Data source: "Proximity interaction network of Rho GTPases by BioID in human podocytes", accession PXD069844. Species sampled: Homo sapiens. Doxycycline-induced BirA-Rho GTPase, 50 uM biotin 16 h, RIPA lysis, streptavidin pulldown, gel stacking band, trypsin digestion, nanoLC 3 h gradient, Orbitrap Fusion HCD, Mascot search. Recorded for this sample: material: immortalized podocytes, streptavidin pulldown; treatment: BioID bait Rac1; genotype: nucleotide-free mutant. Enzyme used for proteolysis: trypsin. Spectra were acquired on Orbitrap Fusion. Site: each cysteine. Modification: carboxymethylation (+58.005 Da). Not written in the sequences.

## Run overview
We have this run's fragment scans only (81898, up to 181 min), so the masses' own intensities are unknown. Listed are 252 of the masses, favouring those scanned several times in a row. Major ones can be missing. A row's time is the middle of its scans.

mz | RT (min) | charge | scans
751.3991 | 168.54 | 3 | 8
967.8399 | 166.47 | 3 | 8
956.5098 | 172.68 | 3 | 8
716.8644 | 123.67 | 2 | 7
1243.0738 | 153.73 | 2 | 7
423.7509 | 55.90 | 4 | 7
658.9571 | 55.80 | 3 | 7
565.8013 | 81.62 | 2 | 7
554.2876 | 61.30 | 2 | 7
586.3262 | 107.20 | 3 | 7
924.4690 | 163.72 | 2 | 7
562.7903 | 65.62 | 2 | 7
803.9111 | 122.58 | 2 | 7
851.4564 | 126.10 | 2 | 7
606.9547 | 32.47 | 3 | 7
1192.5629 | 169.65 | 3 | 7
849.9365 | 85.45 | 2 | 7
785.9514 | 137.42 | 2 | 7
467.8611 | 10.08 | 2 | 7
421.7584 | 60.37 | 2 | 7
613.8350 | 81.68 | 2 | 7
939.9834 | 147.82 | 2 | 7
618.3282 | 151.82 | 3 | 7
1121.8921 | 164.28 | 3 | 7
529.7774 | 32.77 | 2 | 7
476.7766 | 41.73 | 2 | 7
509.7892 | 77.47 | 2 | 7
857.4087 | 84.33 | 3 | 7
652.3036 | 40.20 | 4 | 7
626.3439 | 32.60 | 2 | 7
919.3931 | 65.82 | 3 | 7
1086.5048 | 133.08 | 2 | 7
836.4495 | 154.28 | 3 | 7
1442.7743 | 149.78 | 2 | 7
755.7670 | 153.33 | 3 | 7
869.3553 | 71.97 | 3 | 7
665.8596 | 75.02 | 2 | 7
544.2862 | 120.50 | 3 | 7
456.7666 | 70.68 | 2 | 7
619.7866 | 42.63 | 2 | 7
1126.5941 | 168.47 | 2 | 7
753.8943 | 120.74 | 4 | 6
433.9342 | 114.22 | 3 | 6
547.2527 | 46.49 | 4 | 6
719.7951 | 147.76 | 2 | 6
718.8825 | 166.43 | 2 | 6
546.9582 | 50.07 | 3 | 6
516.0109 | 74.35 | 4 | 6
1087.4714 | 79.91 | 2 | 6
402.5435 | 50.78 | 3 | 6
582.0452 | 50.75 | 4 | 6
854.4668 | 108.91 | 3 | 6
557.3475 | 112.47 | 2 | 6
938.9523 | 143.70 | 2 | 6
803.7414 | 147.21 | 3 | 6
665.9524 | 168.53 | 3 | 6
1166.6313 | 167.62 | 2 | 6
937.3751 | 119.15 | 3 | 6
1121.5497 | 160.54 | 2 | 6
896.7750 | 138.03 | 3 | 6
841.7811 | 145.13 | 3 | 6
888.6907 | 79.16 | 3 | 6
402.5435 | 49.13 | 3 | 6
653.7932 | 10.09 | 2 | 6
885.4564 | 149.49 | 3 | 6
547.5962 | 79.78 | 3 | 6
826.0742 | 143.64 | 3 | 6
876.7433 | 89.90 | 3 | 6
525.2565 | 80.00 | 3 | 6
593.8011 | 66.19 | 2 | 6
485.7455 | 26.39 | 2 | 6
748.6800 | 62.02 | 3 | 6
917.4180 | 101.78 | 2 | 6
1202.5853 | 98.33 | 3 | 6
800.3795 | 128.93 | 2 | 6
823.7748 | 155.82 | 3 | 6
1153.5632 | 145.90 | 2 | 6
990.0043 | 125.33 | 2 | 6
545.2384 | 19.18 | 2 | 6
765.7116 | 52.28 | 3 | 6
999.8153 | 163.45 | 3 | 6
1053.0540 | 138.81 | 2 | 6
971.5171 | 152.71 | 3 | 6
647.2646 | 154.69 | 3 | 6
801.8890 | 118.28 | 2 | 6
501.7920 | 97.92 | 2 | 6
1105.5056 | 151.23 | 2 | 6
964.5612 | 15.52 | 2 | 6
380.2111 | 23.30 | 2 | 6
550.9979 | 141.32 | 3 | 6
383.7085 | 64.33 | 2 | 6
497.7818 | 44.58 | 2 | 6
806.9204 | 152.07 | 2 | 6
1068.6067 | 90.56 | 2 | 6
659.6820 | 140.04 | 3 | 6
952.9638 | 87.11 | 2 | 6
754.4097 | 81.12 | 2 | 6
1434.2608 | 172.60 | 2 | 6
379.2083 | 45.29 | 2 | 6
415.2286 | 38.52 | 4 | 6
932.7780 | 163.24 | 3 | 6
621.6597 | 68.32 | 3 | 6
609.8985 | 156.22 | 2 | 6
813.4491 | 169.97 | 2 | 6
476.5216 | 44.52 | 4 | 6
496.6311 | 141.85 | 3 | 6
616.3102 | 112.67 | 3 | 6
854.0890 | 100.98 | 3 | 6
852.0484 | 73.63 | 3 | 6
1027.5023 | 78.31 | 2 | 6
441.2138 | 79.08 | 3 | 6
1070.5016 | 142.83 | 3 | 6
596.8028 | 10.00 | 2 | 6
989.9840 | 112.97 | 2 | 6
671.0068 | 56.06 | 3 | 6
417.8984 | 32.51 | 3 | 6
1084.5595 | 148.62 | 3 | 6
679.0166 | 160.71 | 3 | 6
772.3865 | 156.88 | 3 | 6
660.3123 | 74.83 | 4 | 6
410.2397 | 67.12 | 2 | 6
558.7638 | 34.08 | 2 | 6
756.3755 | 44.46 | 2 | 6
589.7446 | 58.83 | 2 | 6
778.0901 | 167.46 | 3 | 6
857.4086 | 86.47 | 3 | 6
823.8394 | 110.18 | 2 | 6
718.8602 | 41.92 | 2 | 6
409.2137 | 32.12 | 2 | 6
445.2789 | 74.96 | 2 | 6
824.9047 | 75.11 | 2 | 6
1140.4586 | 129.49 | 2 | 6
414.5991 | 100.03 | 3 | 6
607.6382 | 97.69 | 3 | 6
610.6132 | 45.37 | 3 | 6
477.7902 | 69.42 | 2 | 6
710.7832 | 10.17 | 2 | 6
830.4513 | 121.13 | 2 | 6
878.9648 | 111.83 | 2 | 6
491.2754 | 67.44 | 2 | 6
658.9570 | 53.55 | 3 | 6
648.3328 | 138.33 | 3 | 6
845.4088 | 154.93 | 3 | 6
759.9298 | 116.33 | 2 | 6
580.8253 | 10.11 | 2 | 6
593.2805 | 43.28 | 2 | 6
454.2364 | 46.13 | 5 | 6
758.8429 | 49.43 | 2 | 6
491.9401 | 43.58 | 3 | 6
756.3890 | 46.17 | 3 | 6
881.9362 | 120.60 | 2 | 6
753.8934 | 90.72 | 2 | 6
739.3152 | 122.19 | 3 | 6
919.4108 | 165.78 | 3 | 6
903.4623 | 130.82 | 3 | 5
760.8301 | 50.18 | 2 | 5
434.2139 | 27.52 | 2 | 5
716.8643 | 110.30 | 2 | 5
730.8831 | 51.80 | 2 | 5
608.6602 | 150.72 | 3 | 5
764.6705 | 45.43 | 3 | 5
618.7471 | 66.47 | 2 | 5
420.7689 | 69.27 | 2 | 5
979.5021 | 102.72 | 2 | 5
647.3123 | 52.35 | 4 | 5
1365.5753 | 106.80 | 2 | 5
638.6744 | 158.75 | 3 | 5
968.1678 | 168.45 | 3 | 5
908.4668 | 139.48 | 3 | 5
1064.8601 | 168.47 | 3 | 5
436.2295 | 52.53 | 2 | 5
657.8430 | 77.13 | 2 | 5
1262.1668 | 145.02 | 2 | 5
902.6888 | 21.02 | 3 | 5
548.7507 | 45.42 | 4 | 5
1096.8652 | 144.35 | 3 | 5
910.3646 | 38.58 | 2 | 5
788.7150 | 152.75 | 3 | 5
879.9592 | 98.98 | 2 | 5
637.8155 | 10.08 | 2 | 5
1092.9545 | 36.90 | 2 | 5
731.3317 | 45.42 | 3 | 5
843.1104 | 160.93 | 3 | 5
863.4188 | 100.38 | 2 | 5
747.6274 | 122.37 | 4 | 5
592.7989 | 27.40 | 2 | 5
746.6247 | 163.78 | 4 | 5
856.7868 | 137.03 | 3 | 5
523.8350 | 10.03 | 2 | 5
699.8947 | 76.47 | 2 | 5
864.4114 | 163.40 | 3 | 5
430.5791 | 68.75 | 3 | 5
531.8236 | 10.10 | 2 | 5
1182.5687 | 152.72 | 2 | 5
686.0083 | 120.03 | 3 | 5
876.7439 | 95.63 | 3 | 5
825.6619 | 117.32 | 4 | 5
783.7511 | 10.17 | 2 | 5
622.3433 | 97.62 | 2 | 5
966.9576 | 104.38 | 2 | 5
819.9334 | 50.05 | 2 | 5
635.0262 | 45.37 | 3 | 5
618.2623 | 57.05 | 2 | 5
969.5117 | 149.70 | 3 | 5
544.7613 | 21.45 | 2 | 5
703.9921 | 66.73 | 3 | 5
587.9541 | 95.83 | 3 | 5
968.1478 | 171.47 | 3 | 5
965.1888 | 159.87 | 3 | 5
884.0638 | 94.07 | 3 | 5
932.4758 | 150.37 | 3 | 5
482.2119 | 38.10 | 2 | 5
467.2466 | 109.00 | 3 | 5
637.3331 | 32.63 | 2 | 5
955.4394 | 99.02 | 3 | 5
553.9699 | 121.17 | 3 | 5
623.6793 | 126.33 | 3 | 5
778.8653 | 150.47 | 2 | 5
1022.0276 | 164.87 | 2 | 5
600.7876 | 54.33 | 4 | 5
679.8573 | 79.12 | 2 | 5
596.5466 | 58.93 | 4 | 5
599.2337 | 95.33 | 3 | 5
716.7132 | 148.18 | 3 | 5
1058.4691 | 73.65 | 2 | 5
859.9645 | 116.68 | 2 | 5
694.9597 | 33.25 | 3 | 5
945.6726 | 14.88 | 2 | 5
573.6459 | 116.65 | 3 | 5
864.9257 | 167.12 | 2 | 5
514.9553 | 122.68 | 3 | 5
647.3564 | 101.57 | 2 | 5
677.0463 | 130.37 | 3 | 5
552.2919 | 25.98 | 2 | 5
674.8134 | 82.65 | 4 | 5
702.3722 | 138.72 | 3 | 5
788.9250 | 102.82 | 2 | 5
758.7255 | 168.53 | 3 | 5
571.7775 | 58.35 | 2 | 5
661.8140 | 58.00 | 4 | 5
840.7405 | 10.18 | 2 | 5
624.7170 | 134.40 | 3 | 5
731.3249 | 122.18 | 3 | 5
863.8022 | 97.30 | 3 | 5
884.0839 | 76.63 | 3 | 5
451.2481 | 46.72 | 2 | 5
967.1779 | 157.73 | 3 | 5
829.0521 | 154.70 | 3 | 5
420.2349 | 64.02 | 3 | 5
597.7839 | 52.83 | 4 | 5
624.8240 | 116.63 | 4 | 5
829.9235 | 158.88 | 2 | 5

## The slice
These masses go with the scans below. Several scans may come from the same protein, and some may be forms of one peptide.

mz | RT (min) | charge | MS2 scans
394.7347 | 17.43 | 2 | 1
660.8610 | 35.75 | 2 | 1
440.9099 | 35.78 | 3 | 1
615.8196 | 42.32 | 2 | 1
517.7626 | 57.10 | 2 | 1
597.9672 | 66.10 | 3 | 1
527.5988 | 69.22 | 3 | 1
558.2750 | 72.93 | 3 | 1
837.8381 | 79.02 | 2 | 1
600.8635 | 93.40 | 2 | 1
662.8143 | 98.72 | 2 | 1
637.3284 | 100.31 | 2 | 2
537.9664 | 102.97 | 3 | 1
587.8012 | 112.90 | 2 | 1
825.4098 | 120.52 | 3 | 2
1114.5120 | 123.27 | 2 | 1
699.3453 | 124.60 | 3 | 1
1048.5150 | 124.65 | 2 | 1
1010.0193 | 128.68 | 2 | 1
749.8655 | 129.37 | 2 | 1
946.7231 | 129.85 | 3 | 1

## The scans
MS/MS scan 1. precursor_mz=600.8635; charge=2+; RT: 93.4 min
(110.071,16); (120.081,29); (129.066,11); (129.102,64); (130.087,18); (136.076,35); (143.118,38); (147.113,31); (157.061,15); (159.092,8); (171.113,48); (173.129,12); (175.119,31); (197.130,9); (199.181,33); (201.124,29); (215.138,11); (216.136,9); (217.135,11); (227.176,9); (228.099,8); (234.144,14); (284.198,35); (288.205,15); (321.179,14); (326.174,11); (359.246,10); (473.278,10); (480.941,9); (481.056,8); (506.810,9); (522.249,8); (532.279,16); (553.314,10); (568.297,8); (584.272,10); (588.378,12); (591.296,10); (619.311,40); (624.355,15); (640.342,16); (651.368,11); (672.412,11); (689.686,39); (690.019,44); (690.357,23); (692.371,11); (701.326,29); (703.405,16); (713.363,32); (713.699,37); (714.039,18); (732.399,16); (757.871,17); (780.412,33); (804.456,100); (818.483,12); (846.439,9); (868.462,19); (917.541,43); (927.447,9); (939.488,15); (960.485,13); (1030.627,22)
Peaks accounted for:
- 147.113: y1+ +K
- 588.378: y5+
- 703.405: y6+ +D
- 804.456: y7+ +T
- 917.541: y8+ +I
- 1030.627: y9+ +L
- 171.113: b2+ +AV
- 284.198: b3+ +L
- 129.102: y1-H2O+
- 130.087: y1-NH3+
- 506.810: y9-H2O++
- 143.118: a2+
Likeliest peptide: AVLITDQSILK (prob. 99%)

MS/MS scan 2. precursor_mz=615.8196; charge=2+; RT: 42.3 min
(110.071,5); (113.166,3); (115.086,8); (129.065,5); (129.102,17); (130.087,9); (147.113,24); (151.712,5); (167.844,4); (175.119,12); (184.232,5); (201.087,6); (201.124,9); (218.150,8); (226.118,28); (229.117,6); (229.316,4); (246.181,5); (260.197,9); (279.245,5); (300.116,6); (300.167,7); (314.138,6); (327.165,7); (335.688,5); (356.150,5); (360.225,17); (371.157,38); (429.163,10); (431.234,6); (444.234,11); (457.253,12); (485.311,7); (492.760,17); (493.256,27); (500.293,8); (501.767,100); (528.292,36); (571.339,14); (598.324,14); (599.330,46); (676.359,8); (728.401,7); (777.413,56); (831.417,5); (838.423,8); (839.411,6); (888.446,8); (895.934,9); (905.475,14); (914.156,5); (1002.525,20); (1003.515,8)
Peaks accounted for:
- 147.113: y1+ +K
- 260.197: y2+ +I
- 676.359: y6+
- 777.413: y7+ +T
- 905.475: y8+ +Q
- 1002.525: y9+ +P
- 501.767: y9++
- 229.117: b2+ +LD
- 129.102: y1-H2O+
- 130.087: y1-NH3+
- 888.446: y8-NH3+
- 444.234: y8-H2O++
- 492.760: y9-H2O++
- 493.256: y9-NH3++
- 201.124: a2+
- 226.118: internal-PQ
- 327.165: internal-PQT
Likeliest peptide: LDPQTNSSQIK (prob. 99%)

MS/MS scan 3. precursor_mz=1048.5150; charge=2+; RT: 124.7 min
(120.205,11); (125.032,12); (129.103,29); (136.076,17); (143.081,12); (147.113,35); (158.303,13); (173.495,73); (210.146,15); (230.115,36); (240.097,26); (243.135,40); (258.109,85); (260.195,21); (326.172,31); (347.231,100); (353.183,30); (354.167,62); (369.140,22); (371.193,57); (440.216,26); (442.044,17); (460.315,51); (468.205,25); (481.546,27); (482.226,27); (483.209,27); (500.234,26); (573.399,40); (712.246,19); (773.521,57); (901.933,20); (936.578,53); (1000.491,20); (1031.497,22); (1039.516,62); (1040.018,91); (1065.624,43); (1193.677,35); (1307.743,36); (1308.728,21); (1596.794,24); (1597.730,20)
Peaks accounted for:
- 147.113: y1+ +K
- 260.195: y2+ +I
- 347.231: y3+ +S
- 460.315: y4+ +L
- 573.399: y5+ +L
- 773.521: y7+ +SL
- 936.578: y8+ +Y
- 1065.624: y9+ +E
- 1193.677: y10+ +Q
- 1307.743: y11+ +N
- 1596.794: y13+ +CQ
- 258.109: b2+ +QE
- 371.193: b3+ +I
- 500.234: b4+ +E
- 129.103: y1-H2O+
- 240.097: b2-H2O+
- 353.183: b3-H2O+
- 354.167: b3-NH3+
- 482.226: b4-H2O+
- 483.209: b4-NH3+
- 230.115: a2+
- 1039.516: p-H2O++
- 1040.018: p-NH3++
- 243.135: internal-EI
- 136.076: Y immonium
Likeliest peptide: QEIECQNQEYSLLLSIK (prob. 99%)

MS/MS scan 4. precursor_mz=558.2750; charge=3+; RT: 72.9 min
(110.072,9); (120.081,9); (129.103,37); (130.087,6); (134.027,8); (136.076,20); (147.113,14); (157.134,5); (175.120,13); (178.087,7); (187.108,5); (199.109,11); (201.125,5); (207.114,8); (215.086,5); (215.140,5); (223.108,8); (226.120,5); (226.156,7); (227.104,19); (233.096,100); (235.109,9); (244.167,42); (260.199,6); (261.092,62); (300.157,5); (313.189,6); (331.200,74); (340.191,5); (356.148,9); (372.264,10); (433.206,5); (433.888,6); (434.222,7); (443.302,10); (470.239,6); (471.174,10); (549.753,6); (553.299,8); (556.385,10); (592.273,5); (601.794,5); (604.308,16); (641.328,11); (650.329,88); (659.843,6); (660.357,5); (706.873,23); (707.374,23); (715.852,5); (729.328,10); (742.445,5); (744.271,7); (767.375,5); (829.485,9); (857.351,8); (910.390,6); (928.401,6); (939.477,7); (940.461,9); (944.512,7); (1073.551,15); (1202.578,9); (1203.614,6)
Peaks accounted for:
- 147.113: y1+ +K
- 244.167: y2+ +P
- 372.264: y3+ +K
- 443.302: y4+ +A
- 556.385: y5+ +L
- 742.445: y7+ +GE
- 829.485: y8+ +S
- 944.512: y9+ +D
- 1073.551: y10+ +E
- 1202.578: y11+ +E
- 601.794: y11++
- 650.329: y12++ +P
- 433.888: y12+++
- 706.873: y13++ +L
- 261.092: b2+ +CV
- 129.103: y1-H2O+
- 130.087: y1-NH3+
- 226.156: y2-H2O+
- 641.328: y12-H2O++
- 134.027: a1+
- 233.096: a2+
- 199.109: internal-PE-CO
- 227.104: internal-PE
- 300.157: internal-GEL
- 340.191: internal-LPE
- 356.148: internal-PEE
- 471.174: internal-PEED
- 434.222: y12+++ M+1
- 707.374: y13++ M+1
Likeliest peptide: CVLPEEDSGELAKPK (prob. 99%)

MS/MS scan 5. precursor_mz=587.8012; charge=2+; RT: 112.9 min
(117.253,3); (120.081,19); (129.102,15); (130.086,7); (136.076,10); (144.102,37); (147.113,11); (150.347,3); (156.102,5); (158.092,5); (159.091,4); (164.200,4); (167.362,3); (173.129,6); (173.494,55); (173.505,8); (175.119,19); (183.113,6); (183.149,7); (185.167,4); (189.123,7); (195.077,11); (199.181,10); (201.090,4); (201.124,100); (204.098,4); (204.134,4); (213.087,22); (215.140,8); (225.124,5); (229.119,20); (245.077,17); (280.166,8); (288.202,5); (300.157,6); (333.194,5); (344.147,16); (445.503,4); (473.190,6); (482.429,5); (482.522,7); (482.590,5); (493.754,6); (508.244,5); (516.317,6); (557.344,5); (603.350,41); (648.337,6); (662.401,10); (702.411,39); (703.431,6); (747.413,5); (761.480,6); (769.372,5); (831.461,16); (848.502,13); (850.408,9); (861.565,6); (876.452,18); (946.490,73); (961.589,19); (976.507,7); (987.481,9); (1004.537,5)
Peaks accounted for:
- 175.119: y1+ +R
- 288.202: y2+ +L
- 516.317: y4+ +S[Formyl]L
- 603.350: y5+ +S
- 702.411: y6+ +V
- 831.461: y7+ +E
- 946.490: y8+ +D
- 229.119: b2+ +DI
- 344.147: b3+ +D
- 473.190: b4+ +E
- 158.092: y1-NH3+
- 201.124: a2+
- 245.077: internal-DE
Likeliest peptide: DIDEVSS[Formyl]LLR (prob. 85%)

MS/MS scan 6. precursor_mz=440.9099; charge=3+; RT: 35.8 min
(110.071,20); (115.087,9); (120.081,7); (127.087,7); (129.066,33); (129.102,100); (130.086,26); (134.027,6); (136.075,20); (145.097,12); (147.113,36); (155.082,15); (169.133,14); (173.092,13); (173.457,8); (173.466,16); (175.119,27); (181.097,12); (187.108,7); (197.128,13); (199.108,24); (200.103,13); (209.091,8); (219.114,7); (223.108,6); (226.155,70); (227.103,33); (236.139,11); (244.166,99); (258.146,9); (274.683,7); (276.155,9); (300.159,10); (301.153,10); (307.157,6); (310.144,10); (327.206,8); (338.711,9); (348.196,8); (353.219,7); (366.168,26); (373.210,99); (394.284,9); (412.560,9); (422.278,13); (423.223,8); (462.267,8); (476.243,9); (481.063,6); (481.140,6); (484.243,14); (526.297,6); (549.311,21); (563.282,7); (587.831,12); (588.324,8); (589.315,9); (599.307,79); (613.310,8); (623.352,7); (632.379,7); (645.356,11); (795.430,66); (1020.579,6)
Peaks accounted for:
- 147.113: y1+ +K
- 276.155: y2+ +E
- 373.210: y3+ +P
- 187.108: y3++
- 599.307: y5+ +PE
- 300.159: y5++
- 795.430: y7+ +PV
- 462.267: y8++ +K
- 1020.579: y9+ +P
- 129.066: b2+ +GA
- 200.103: b3+ +A
- 301.153: b4+ +T
- 526.297: b6+ +PK
- 623.352: b7+ +P
- 129.102: y1-H2O+
- 130.086: y1-NH3+
- 258.146: y2-H2O+
- 484.243: y4-H2O+
- 587.831: y11-H2O++
- 588.324: y11-NH3++
- 327.206: internal-TPK
- 422.278: internal-PKPV
- 423.223: internal-PVPE
Likeliest peptide: GAATPKPVPEPEK (prob. 99%)

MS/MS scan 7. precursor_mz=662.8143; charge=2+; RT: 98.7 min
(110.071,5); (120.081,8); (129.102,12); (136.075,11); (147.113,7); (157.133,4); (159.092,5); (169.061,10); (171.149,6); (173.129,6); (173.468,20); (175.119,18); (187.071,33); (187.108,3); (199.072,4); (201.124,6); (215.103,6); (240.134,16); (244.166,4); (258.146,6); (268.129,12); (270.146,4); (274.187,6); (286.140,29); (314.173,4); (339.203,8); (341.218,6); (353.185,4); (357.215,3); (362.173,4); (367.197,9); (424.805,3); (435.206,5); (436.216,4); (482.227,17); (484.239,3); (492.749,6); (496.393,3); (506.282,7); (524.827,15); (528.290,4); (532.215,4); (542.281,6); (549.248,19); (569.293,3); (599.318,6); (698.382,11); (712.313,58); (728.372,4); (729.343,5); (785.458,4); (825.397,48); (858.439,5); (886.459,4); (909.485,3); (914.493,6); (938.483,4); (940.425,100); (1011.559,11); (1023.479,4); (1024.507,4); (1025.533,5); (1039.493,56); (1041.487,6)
Peaks accounted for:
- 175.119: y1+ +R
- 274.187: y2+ +V
- 435.206: y3+ +C
- 549.248: y4+ +N
- 712.313: y5+ +Y
- 825.397: y6+ +I
- 940.425: y7+ +D
- 1039.493: y8+ +V
- 187.071: b2+ +EG
- 286.140: b3+ +V
- 532.215: y4-NH3+
- 169.061: b2-H2O+
- 268.129: b3-H2O+
- 367.197: b4-H2O+
- 482.227: b5-H2O+
- 258.146: a3+
- 187.108: internal-VD-CO
- 215.103: internal-VD
- 314.173: internal-VVD
- 136.075: Y immonium
Likeliest peptide: EGVVDIYNCVR (prob. 99%)

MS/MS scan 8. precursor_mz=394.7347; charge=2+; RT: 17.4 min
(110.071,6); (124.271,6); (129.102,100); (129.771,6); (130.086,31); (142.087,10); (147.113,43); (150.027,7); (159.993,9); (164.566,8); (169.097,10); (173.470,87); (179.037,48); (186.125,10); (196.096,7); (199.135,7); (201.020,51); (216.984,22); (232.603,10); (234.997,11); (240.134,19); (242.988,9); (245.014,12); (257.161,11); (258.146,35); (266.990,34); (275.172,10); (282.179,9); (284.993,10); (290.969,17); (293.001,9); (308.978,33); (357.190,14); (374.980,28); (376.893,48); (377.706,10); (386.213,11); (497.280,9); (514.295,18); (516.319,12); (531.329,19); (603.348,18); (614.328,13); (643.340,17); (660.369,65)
Peaks accounted for:
- 147.113: y1+ +K
- 275.172: y2+ +Q
- 516.319: y5+ +LGA
- 603.348: y6+ +S
- 660.369: y7+ +G
- 186.125: b2+ +KG
- 514.295: b6+
- 129.102: y1-H2O+
- 130.086: y1-NH3+
- 257.161: y2-H2O+
- 258.146: y2-NH3+
- 643.340: y7-NH3+
- 169.097: b2-NH3+
- 497.280: b6-NH3+
Likeliest peptide: KGSLGAQK (prob. 99%)

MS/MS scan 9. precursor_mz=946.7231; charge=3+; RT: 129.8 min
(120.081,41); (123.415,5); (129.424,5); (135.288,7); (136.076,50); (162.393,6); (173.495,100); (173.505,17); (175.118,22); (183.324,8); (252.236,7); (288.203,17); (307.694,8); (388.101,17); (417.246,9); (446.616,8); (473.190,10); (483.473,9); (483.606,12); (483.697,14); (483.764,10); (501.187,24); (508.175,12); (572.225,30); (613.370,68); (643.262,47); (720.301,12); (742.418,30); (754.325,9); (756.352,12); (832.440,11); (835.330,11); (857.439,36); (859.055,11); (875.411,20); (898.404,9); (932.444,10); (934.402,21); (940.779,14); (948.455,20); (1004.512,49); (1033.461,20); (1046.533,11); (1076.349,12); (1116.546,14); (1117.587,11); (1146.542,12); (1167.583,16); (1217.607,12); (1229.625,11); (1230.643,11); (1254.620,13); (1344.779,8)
Peaks accounted for:
- 175.118: y1+ +R
- 288.203: y2+ +L
- 417.246: y3+ +E
- 613.370: y5+ +PV
- 742.418: y6+ +E
- 857.439: y7+ +D
- 1004.512: y8+ +F
- 1167.583: y9+ +Y
- 1254.620: y10+ +S
- 508.175: b4+
- 120.081: F immonium
- 136.076: Y immonium
Likeliest peptide: YNDDSDDSYFTSSSSYFDEPVELR (prob. 90%)

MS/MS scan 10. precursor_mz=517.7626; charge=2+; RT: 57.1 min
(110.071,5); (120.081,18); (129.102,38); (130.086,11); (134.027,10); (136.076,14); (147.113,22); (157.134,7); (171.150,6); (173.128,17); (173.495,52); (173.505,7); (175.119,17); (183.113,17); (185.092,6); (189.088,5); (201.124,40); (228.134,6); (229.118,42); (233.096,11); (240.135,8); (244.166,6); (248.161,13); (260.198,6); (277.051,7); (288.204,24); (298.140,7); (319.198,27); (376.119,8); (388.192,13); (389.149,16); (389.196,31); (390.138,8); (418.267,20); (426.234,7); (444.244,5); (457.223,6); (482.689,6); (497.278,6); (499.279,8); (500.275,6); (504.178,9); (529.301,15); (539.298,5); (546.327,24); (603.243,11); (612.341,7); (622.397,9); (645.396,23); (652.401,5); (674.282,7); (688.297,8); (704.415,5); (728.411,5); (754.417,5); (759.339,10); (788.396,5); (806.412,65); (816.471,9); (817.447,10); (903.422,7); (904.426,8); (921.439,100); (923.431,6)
Peaks accounted for:
- 147.113: y1+ +K
- 248.161: y2+ +T
- 319.198: y3+ +A
- 418.267: y4+ +V
- 546.327: y5+ +Q
- 645.396: y6+ +V
- 806.412: y7+ +C
- 921.439: y8+ +D
- 229.118: b2+ +ID
- 390.138: b3+ +C
- 129.102: y1-H2O+
- 130.086: y1-NH3+
- 529.301: y5-NH3+
- 788.396: y7-H2O+
- 903.422: y8-H2O+
- 201.124: a2+
- 228.134: internal-VQ
- 277.051: internal-DC
- 376.119: internal-DCV
- 389.149: internal-CVQ
- 504.178: internal-DCVQ
- 904.426: y8-H2O+ M+1
Likeliest peptide: IDCVQVATK (prob. 99%)

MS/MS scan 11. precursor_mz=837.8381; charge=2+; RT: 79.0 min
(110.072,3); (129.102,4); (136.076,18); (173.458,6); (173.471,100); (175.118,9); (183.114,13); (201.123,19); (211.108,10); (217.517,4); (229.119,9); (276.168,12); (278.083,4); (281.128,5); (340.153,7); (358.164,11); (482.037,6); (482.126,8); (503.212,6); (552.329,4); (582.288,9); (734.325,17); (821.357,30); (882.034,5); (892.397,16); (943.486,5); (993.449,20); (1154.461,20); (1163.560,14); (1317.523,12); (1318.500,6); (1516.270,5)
Peaks accounted for:
- 175.118: y1+ +R
- 734.325: y6+
- 821.357: y7+ +S
- 892.397: y8+ +A
- 993.449: y9+ +T
- 1154.461: y10+ +C
- 1317.523: y11+ +Y
- 229.119: b2+ +EV
- 358.164: b3+ +E
- 211.108: b2-H2O+
- 340.153: b3-H2O+
- 503.212: b4-H2O+
- 201.123: a2+
- 136.076: Y immonium
Likeliest peptide: EVEYCTASGSWNDR (prob. 99%)

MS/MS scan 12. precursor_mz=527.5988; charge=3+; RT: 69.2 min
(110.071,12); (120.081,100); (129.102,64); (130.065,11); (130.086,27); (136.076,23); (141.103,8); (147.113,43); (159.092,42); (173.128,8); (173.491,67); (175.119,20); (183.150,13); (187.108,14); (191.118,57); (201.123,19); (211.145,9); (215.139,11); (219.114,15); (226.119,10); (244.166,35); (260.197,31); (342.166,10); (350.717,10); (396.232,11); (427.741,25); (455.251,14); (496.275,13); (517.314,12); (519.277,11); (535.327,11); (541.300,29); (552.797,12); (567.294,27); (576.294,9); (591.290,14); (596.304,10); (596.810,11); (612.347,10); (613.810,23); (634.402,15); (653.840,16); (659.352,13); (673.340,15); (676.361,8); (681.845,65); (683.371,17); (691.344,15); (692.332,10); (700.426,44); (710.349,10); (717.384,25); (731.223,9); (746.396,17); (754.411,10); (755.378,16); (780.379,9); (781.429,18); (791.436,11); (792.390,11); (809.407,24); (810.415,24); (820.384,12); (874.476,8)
Peaks accounted for:
- 147.113: y1+ +K
- 260.197: y2+ +L
- 746.396: y6+
- 874.476: y7+ +K
- 552.797: y9++ +TE
- 596.304: y10++ +S
- 681.845: y12++ +GN
- 755.378: y13++ +F
- 219.114: b2+ +AF
- 129.102: y1-H2O+
- 130.086: y1-NH3+
- 673.340: y12-NH3++
- 191.118: a2+
- 120.081: F immonium
- 596.810: y10++ M+1
Likeliest peptide: AFGNSTEKLDEELK (prob. 99%)

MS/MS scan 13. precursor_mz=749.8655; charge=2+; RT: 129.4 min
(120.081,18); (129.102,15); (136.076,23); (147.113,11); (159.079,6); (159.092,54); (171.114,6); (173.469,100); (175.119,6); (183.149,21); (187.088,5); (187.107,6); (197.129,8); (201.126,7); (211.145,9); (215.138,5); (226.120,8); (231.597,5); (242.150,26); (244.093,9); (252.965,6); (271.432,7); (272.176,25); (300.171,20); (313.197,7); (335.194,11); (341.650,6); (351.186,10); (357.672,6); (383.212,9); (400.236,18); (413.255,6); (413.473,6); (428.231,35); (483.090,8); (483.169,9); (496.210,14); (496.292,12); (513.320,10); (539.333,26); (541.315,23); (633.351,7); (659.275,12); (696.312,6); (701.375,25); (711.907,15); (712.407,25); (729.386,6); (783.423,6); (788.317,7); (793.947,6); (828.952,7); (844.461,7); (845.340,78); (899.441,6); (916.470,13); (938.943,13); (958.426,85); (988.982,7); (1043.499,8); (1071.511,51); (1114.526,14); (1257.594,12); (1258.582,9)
Peaks accounted for:
- 147.113: y1+ +K
- 335.194: y3+ +ST
- 496.210: y4+ +C
- 659.275: y5+ +Y
- 788.317: y6+ +E
- 845.340: y7+ +G
- 958.426: y8+ +L
- 1071.511: y9+ +I
- 1257.594: y10+ +W
- 242.150: b3+ +GAL
- 428.231: b4+ +W
- 541.315: b5+ +I
- 129.102: y1-H2O+
- 400.236: a4+
- 513.320: a5+
- 171.114: internal-LG
- 272.176: internal-LW-CO
- 300.171: internal-LW
- 413.255: internal-LWI
- 136.076: Y immonium
- 159.092: W immonium
Likeliest peptide: GALWILGEYCSTK (prob. 99%)

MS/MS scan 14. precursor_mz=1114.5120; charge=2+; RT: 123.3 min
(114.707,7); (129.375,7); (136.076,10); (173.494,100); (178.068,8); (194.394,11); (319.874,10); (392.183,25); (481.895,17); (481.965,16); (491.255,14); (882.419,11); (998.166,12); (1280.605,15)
Peaks accounted for:
- 882.419: y7+
- 1280.605: y11+
- 392.183: b3+ +VYE
- 491.255: b4+ +V
- 136.076: Y immonium
Likeliest peptide: VYEVVNEDPETAFCTLANR (prob. 60%)

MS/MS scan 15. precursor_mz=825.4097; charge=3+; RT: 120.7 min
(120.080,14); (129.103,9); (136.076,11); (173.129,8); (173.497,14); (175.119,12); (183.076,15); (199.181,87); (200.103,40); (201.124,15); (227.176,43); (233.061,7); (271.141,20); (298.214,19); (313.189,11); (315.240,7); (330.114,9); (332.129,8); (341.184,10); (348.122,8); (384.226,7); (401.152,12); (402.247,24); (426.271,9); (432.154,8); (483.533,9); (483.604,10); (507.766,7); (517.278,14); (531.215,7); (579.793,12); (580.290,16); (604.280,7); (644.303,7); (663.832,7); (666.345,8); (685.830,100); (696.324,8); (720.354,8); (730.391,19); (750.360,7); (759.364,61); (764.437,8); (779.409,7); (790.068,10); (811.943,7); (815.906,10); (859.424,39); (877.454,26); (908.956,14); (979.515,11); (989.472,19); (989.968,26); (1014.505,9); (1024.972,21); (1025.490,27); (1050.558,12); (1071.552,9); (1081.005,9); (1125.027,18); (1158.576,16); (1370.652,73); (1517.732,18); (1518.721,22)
Peaks accounted for:
- 175.119: y1+ +R
- 402.247: y3+ +NI
- 517.278: y4+ +D
- 730.391: y6+ +NV
- 877.454: y7+ +F
- 1014.505: y8+ +H
- 507.766: y8++
- 1071.552: y9+ +G
- 1158.576: y10+ +S
- 579.793: y10++
- 1370.652: y12+ +PD
- 685.830: y12++
- 1517.732: y13+ +F
- 759.364: y13++
- 815.906: y14++ +I
- 859.424: y15++ +S
- 908.956: y16++ +V
- 989.472: y17++ +C
- 1024.972: y18++ +A
- 227.176: b2+ +LI
- 298.214: b3+ +A
- 426.271: b4+ +Q
- 750.360: y13-H2O++
- 199.181: a2+
- 173.129: internal-SI-CO
- 200.103: internal-AQ
- 201.124: internal-SI
- 233.061: internal-AC
- 271.141: internal-AQA
- 313.189: internal-IAQ
- 330.114: internal-CVS-H2O
- 332.129: internal-ACV
- 348.122: internal-CVS
- 384.226: internal-IAQA
- 432.154: internal-AQAC
- 120.080: F immonium
- 580.290: y10++ M+1
- 989.968: y17++ M+1
Likeliest peptide: LIAQACVSIFPDSGHFNVDNIR (prob. 99%)

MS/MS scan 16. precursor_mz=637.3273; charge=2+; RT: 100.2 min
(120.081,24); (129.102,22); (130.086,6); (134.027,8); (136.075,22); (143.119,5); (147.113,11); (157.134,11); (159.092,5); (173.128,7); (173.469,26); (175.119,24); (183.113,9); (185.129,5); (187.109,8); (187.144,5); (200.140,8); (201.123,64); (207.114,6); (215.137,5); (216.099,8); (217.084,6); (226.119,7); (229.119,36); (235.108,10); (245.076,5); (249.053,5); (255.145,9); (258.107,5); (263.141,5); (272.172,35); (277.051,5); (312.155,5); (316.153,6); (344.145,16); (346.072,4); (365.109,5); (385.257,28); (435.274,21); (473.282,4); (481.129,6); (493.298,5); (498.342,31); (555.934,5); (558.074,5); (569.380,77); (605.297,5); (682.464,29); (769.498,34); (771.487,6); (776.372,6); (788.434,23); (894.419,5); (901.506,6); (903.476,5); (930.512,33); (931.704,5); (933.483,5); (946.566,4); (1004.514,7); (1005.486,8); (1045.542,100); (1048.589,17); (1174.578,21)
Peaks accounted for:
- 175.119: y1+ +R
- 272.172: y2+ +P
- 385.257: y3+ +L
- 498.342: y4+ +L
- 569.380: y5+ +A
- 682.464: y6+ +I
- 769.498: y7+ +S
- 930.512: y8+ +C
- 1045.542: y9+ +D
- 1174.578: y10+ +E
- 229.119: b2+ +VE
- 344.145: b3+ +D
- 255.145: y2-NH3+
- 201.123: a2+
- 316.153: a3+
- 157.134: internal-IA-CO
- 185.129: internal-IA
- 217.084: internal-ED-CO
- 245.076: internal-ED
- 249.053: internal-CS
- 277.051: internal-DC
Likeliest peptide: VEDCSIALLPR (prob. 99%)

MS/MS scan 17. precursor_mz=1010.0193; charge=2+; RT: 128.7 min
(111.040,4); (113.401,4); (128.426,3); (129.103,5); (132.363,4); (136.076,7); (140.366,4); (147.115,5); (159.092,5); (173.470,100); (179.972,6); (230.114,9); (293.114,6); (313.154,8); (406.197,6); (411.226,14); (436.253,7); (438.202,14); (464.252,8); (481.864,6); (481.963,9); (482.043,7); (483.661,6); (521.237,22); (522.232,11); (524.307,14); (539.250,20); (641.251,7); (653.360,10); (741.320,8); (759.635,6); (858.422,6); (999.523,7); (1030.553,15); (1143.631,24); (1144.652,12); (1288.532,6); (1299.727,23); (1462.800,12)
Peaks accounted for:
- 147.115: y1+ +K
- 411.226: y3+ +TY
- 524.307: y4+ +I
- 653.360: y5+ +E
- 1030.553: y8+ +TLY
- 1143.631: y9+ +I
- 1299.727: y11+ +GV
- 1462.800: y12+ +Y
- 129.103: y1-H2O+
- 438.202: b4-H2O+
- 539.250: b5-H2O+
- 858.422: b8-H2O+
- 406.197: internal-LYE
- 136.076: Y immonium
Likeliest peptide: EPTQTYGVITLYEITYK (prob. 99%)

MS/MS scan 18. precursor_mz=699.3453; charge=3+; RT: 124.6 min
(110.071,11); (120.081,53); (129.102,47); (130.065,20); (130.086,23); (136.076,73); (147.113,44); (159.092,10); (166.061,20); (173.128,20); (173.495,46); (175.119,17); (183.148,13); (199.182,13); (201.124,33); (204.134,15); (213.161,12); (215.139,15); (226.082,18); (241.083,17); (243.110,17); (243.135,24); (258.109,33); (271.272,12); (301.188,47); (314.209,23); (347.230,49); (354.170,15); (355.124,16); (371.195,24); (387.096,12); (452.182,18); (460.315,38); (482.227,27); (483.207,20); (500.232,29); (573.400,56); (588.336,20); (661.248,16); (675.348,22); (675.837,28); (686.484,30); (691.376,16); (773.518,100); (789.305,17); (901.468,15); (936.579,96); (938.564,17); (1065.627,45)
The same neutral mass as scan 3, at another charge and at about the same time. Shared peaks include that scan's b4+, y1+, y3+, y4+, y5+, y7+, y8+ and y9+.
Peaks accounted for:
- 147.113: y1+ +K
- 347.230: y3+ +SI
- 460.315: y4+ +L
- 573.400: y5+ +L
- 686.484: y6+ +L
- 773.518: y7+ +S
- 936.579: y8+ +Y
- 1065.627: y9+ +E
- 258.109: b2+ +QE
- 371.195: b3+ +I
- 500.232: b4+ +E
- 661.248: b5+ +C
- 789.305: b6+ +Q
- 129.102: y1-H2O+
- 130.086: y1-NH3+
- 588.336: y10-H2O++
- 241.083: b2-NH3+
- 354.170: b3-NH3+
- 482.227: b4-H2O+
- 483.207: b4-NH3+
- 173.128: internal-SL-CO
- 201.124: internal-SL
- 215.139: internal-EI-CO
- 243.110: internal-QN
- 243.135: internal-EI
- 314.209: internal-SLL
- 136.076: Y immonium
Likeliest peptide: QEIECQNQEYSLLLSIK (prob. 99%)

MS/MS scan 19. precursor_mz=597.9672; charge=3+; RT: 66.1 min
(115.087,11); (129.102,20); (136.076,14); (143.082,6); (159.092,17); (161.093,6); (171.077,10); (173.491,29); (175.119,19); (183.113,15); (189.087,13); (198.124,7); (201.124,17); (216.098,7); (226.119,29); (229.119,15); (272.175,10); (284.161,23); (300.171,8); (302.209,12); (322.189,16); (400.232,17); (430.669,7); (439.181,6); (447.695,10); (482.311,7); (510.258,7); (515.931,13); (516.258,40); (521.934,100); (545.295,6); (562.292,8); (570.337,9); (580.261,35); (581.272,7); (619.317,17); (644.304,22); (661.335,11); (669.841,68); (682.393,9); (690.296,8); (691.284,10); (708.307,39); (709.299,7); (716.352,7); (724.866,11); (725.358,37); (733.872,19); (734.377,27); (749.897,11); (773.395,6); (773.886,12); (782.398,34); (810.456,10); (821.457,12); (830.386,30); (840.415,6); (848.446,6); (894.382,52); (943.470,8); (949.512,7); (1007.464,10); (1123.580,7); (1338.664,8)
Compared with scan 2, the neutral mass is about 561.26 Da heavier. Recurring here: scan 2's b2+. Moved by the same mass, divided by the ion's charge: that scan's y2+ to 821.457 (y6+ here), y7+ to 1338.664 (y11+ here), y9++ to 782.398 (y13++ here).
Peaks accounted for:
- 175.119: y1+ +R
- 322.189: y2+ +F
- 226.119: y3++ +E
- 821.457: y6+ +IKE
- 949.512: y7+ +Q
- 1123.580: y9+ +SS
- 562.292: y9++
- 619.317: y10++ +N
- 1338.664: y11+ +T
- 669.841: y11++
- 733.872: y12++ +Q
- 782.398: y13++ +P
- 521.934: y13+++
- 229.119: b2+ +LD
- 510.258: y8-NH3++
- 661.335: y11-NH3++
- 724.866: y12-H2O++
- 725.358: y12-NH3++
- 773.395: y13-H2O++
- 773.886: y13-NH3++
- 201.124: a2+
- 734.377: y12++ M+1
Likeliest peptide: LDPQTNSSQIKEEFR (prob. 99%)

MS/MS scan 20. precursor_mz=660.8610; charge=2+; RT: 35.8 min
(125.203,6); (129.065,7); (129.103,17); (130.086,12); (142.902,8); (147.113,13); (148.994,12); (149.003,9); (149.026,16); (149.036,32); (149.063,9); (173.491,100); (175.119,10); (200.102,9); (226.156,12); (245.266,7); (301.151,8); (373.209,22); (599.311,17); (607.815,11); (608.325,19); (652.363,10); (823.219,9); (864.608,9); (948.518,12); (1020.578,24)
Same neutral mass as scan 6, at another charge and at about the same time. Shared peaks include that scan's b2+, b3+, b4+, y1+, y3+, y5+ and y9+.
Peaks accounted for:
- 147.113: y1+ +K
- 373.209: y3+ +PE
- 599.311: y5+ +PE
- 1020.578: y9+
- 129.065: b2+ +GA
- 200.102: b3+ +A
- 301.151: b4+ +T
- 948.518: b10+
- 129.103: y1-H2O+
- 130.086: y1-NH3+
Likeliest peptide: GAATPKPVPEPEK (prob. 99%)

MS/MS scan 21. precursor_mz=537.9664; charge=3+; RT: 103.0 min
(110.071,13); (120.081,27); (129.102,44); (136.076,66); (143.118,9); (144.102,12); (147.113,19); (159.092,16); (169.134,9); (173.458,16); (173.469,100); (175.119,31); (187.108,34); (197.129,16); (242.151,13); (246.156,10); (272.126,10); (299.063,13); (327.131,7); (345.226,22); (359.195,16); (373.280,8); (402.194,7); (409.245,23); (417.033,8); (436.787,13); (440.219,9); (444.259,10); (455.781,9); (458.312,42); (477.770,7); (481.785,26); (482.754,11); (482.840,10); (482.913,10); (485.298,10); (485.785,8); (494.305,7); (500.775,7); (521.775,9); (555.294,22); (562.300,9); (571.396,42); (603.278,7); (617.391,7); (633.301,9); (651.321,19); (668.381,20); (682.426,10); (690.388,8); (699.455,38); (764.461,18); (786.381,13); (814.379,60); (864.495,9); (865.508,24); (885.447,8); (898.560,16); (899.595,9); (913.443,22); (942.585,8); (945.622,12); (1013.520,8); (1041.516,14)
Peaks accounted for:
- 175.119: y1+ +R
- 246.156: y2+ +A
- 345.226: y3+ +V
- 458.312: y4+ +L
- 571.396: y5+ +L
- 699.455: y6+ +Q
- 651.321: b5+
- 814.379: b6+ +Y
- 913.443: b7+ +V
- 1041.516: b8+ +Q
- 682.426: y6-NH3+
- 633.301: b5-H2O+
- 786.381: a6+
- 885.447: a7+
- 136.076: Y immonium
Likeliest peptide: TRYETYVQLLVAR (prob. 99%)

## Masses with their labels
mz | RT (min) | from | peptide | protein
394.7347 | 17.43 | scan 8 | KGSLGAQK | ARFGAP3
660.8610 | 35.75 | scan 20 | GAATPKPVPEPEK | PTPRM
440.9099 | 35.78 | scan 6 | GAATPKPVPEPEK | PTPRM
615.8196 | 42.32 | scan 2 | LDPQTNSSQIK | PTPRM (or a close relative)
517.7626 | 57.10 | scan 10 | IDCVQVATK | PTPRM
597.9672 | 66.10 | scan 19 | LDPQTNSSQIKEEFR | PTPRM
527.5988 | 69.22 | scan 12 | AFGNSTEKLDEELK | USP16
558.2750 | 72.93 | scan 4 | CVLPEEDSGELAKPK | STRAP
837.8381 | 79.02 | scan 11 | EVEYCTASGSWNDR | PTPRM
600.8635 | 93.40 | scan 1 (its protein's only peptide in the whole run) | AVLITDQSILK | CHML (rests on one peptide)
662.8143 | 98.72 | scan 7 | EGVVDIYNCVR | PTPRM
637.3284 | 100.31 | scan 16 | VEDCSIALLPR | PTPRM
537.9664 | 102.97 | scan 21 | TRYETYVQLLVAR | PSD4
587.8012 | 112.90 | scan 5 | DIDEVSS[Formyl]LLR | CCT8
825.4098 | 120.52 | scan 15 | LIAQACVSIFPDSGHFNVDNIR | CCT8
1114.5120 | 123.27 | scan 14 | VYEVVNEDPETAFCTLANR (uncertain) | USP16, if the peptide is right
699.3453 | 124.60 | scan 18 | QEIECQNQEYSLLLSIK | KRT9 (or a close relative), a contaminant
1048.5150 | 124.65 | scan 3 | QEIECQNQEYSLLLSIK | KRT9 (or a close relative), a contaminant
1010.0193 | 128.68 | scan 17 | EPTQTYGVITLYEITYK | PTPRM
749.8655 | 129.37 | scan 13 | GALWILGEYCSTK | COPB1
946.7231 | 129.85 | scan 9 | YNDDSDDSYFTSSSSYFDEPVELR | ARFGAP3

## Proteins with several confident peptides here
- Scans 2, 6, 7, 10, 11, 16, 17, 19 and 20: 8 peptides of Receptor-type tyrosine-protein phosphatase mu (PTPRM, P28827). These scans cover residues 317-330, 505-521, 714-735, 1118-1128, 1177-1191 and 1202-1212 of its 1452 residues. 1 of the peptides could also come from a close relative.
- Scans 5 and 15: 2 peptides of T-complex protein 1 subunit theta (CCT8, P50990). These scans cover residues 156-165 and 182-203 of its 548 residues.
- Scans 8 and 9: 2 peptides of ADP-ribosylation factor GTPase-activating protein 3 (ARFGAP3, Q9NP61). These scans cover residues 229-236 and 341-364 of its 516 residues.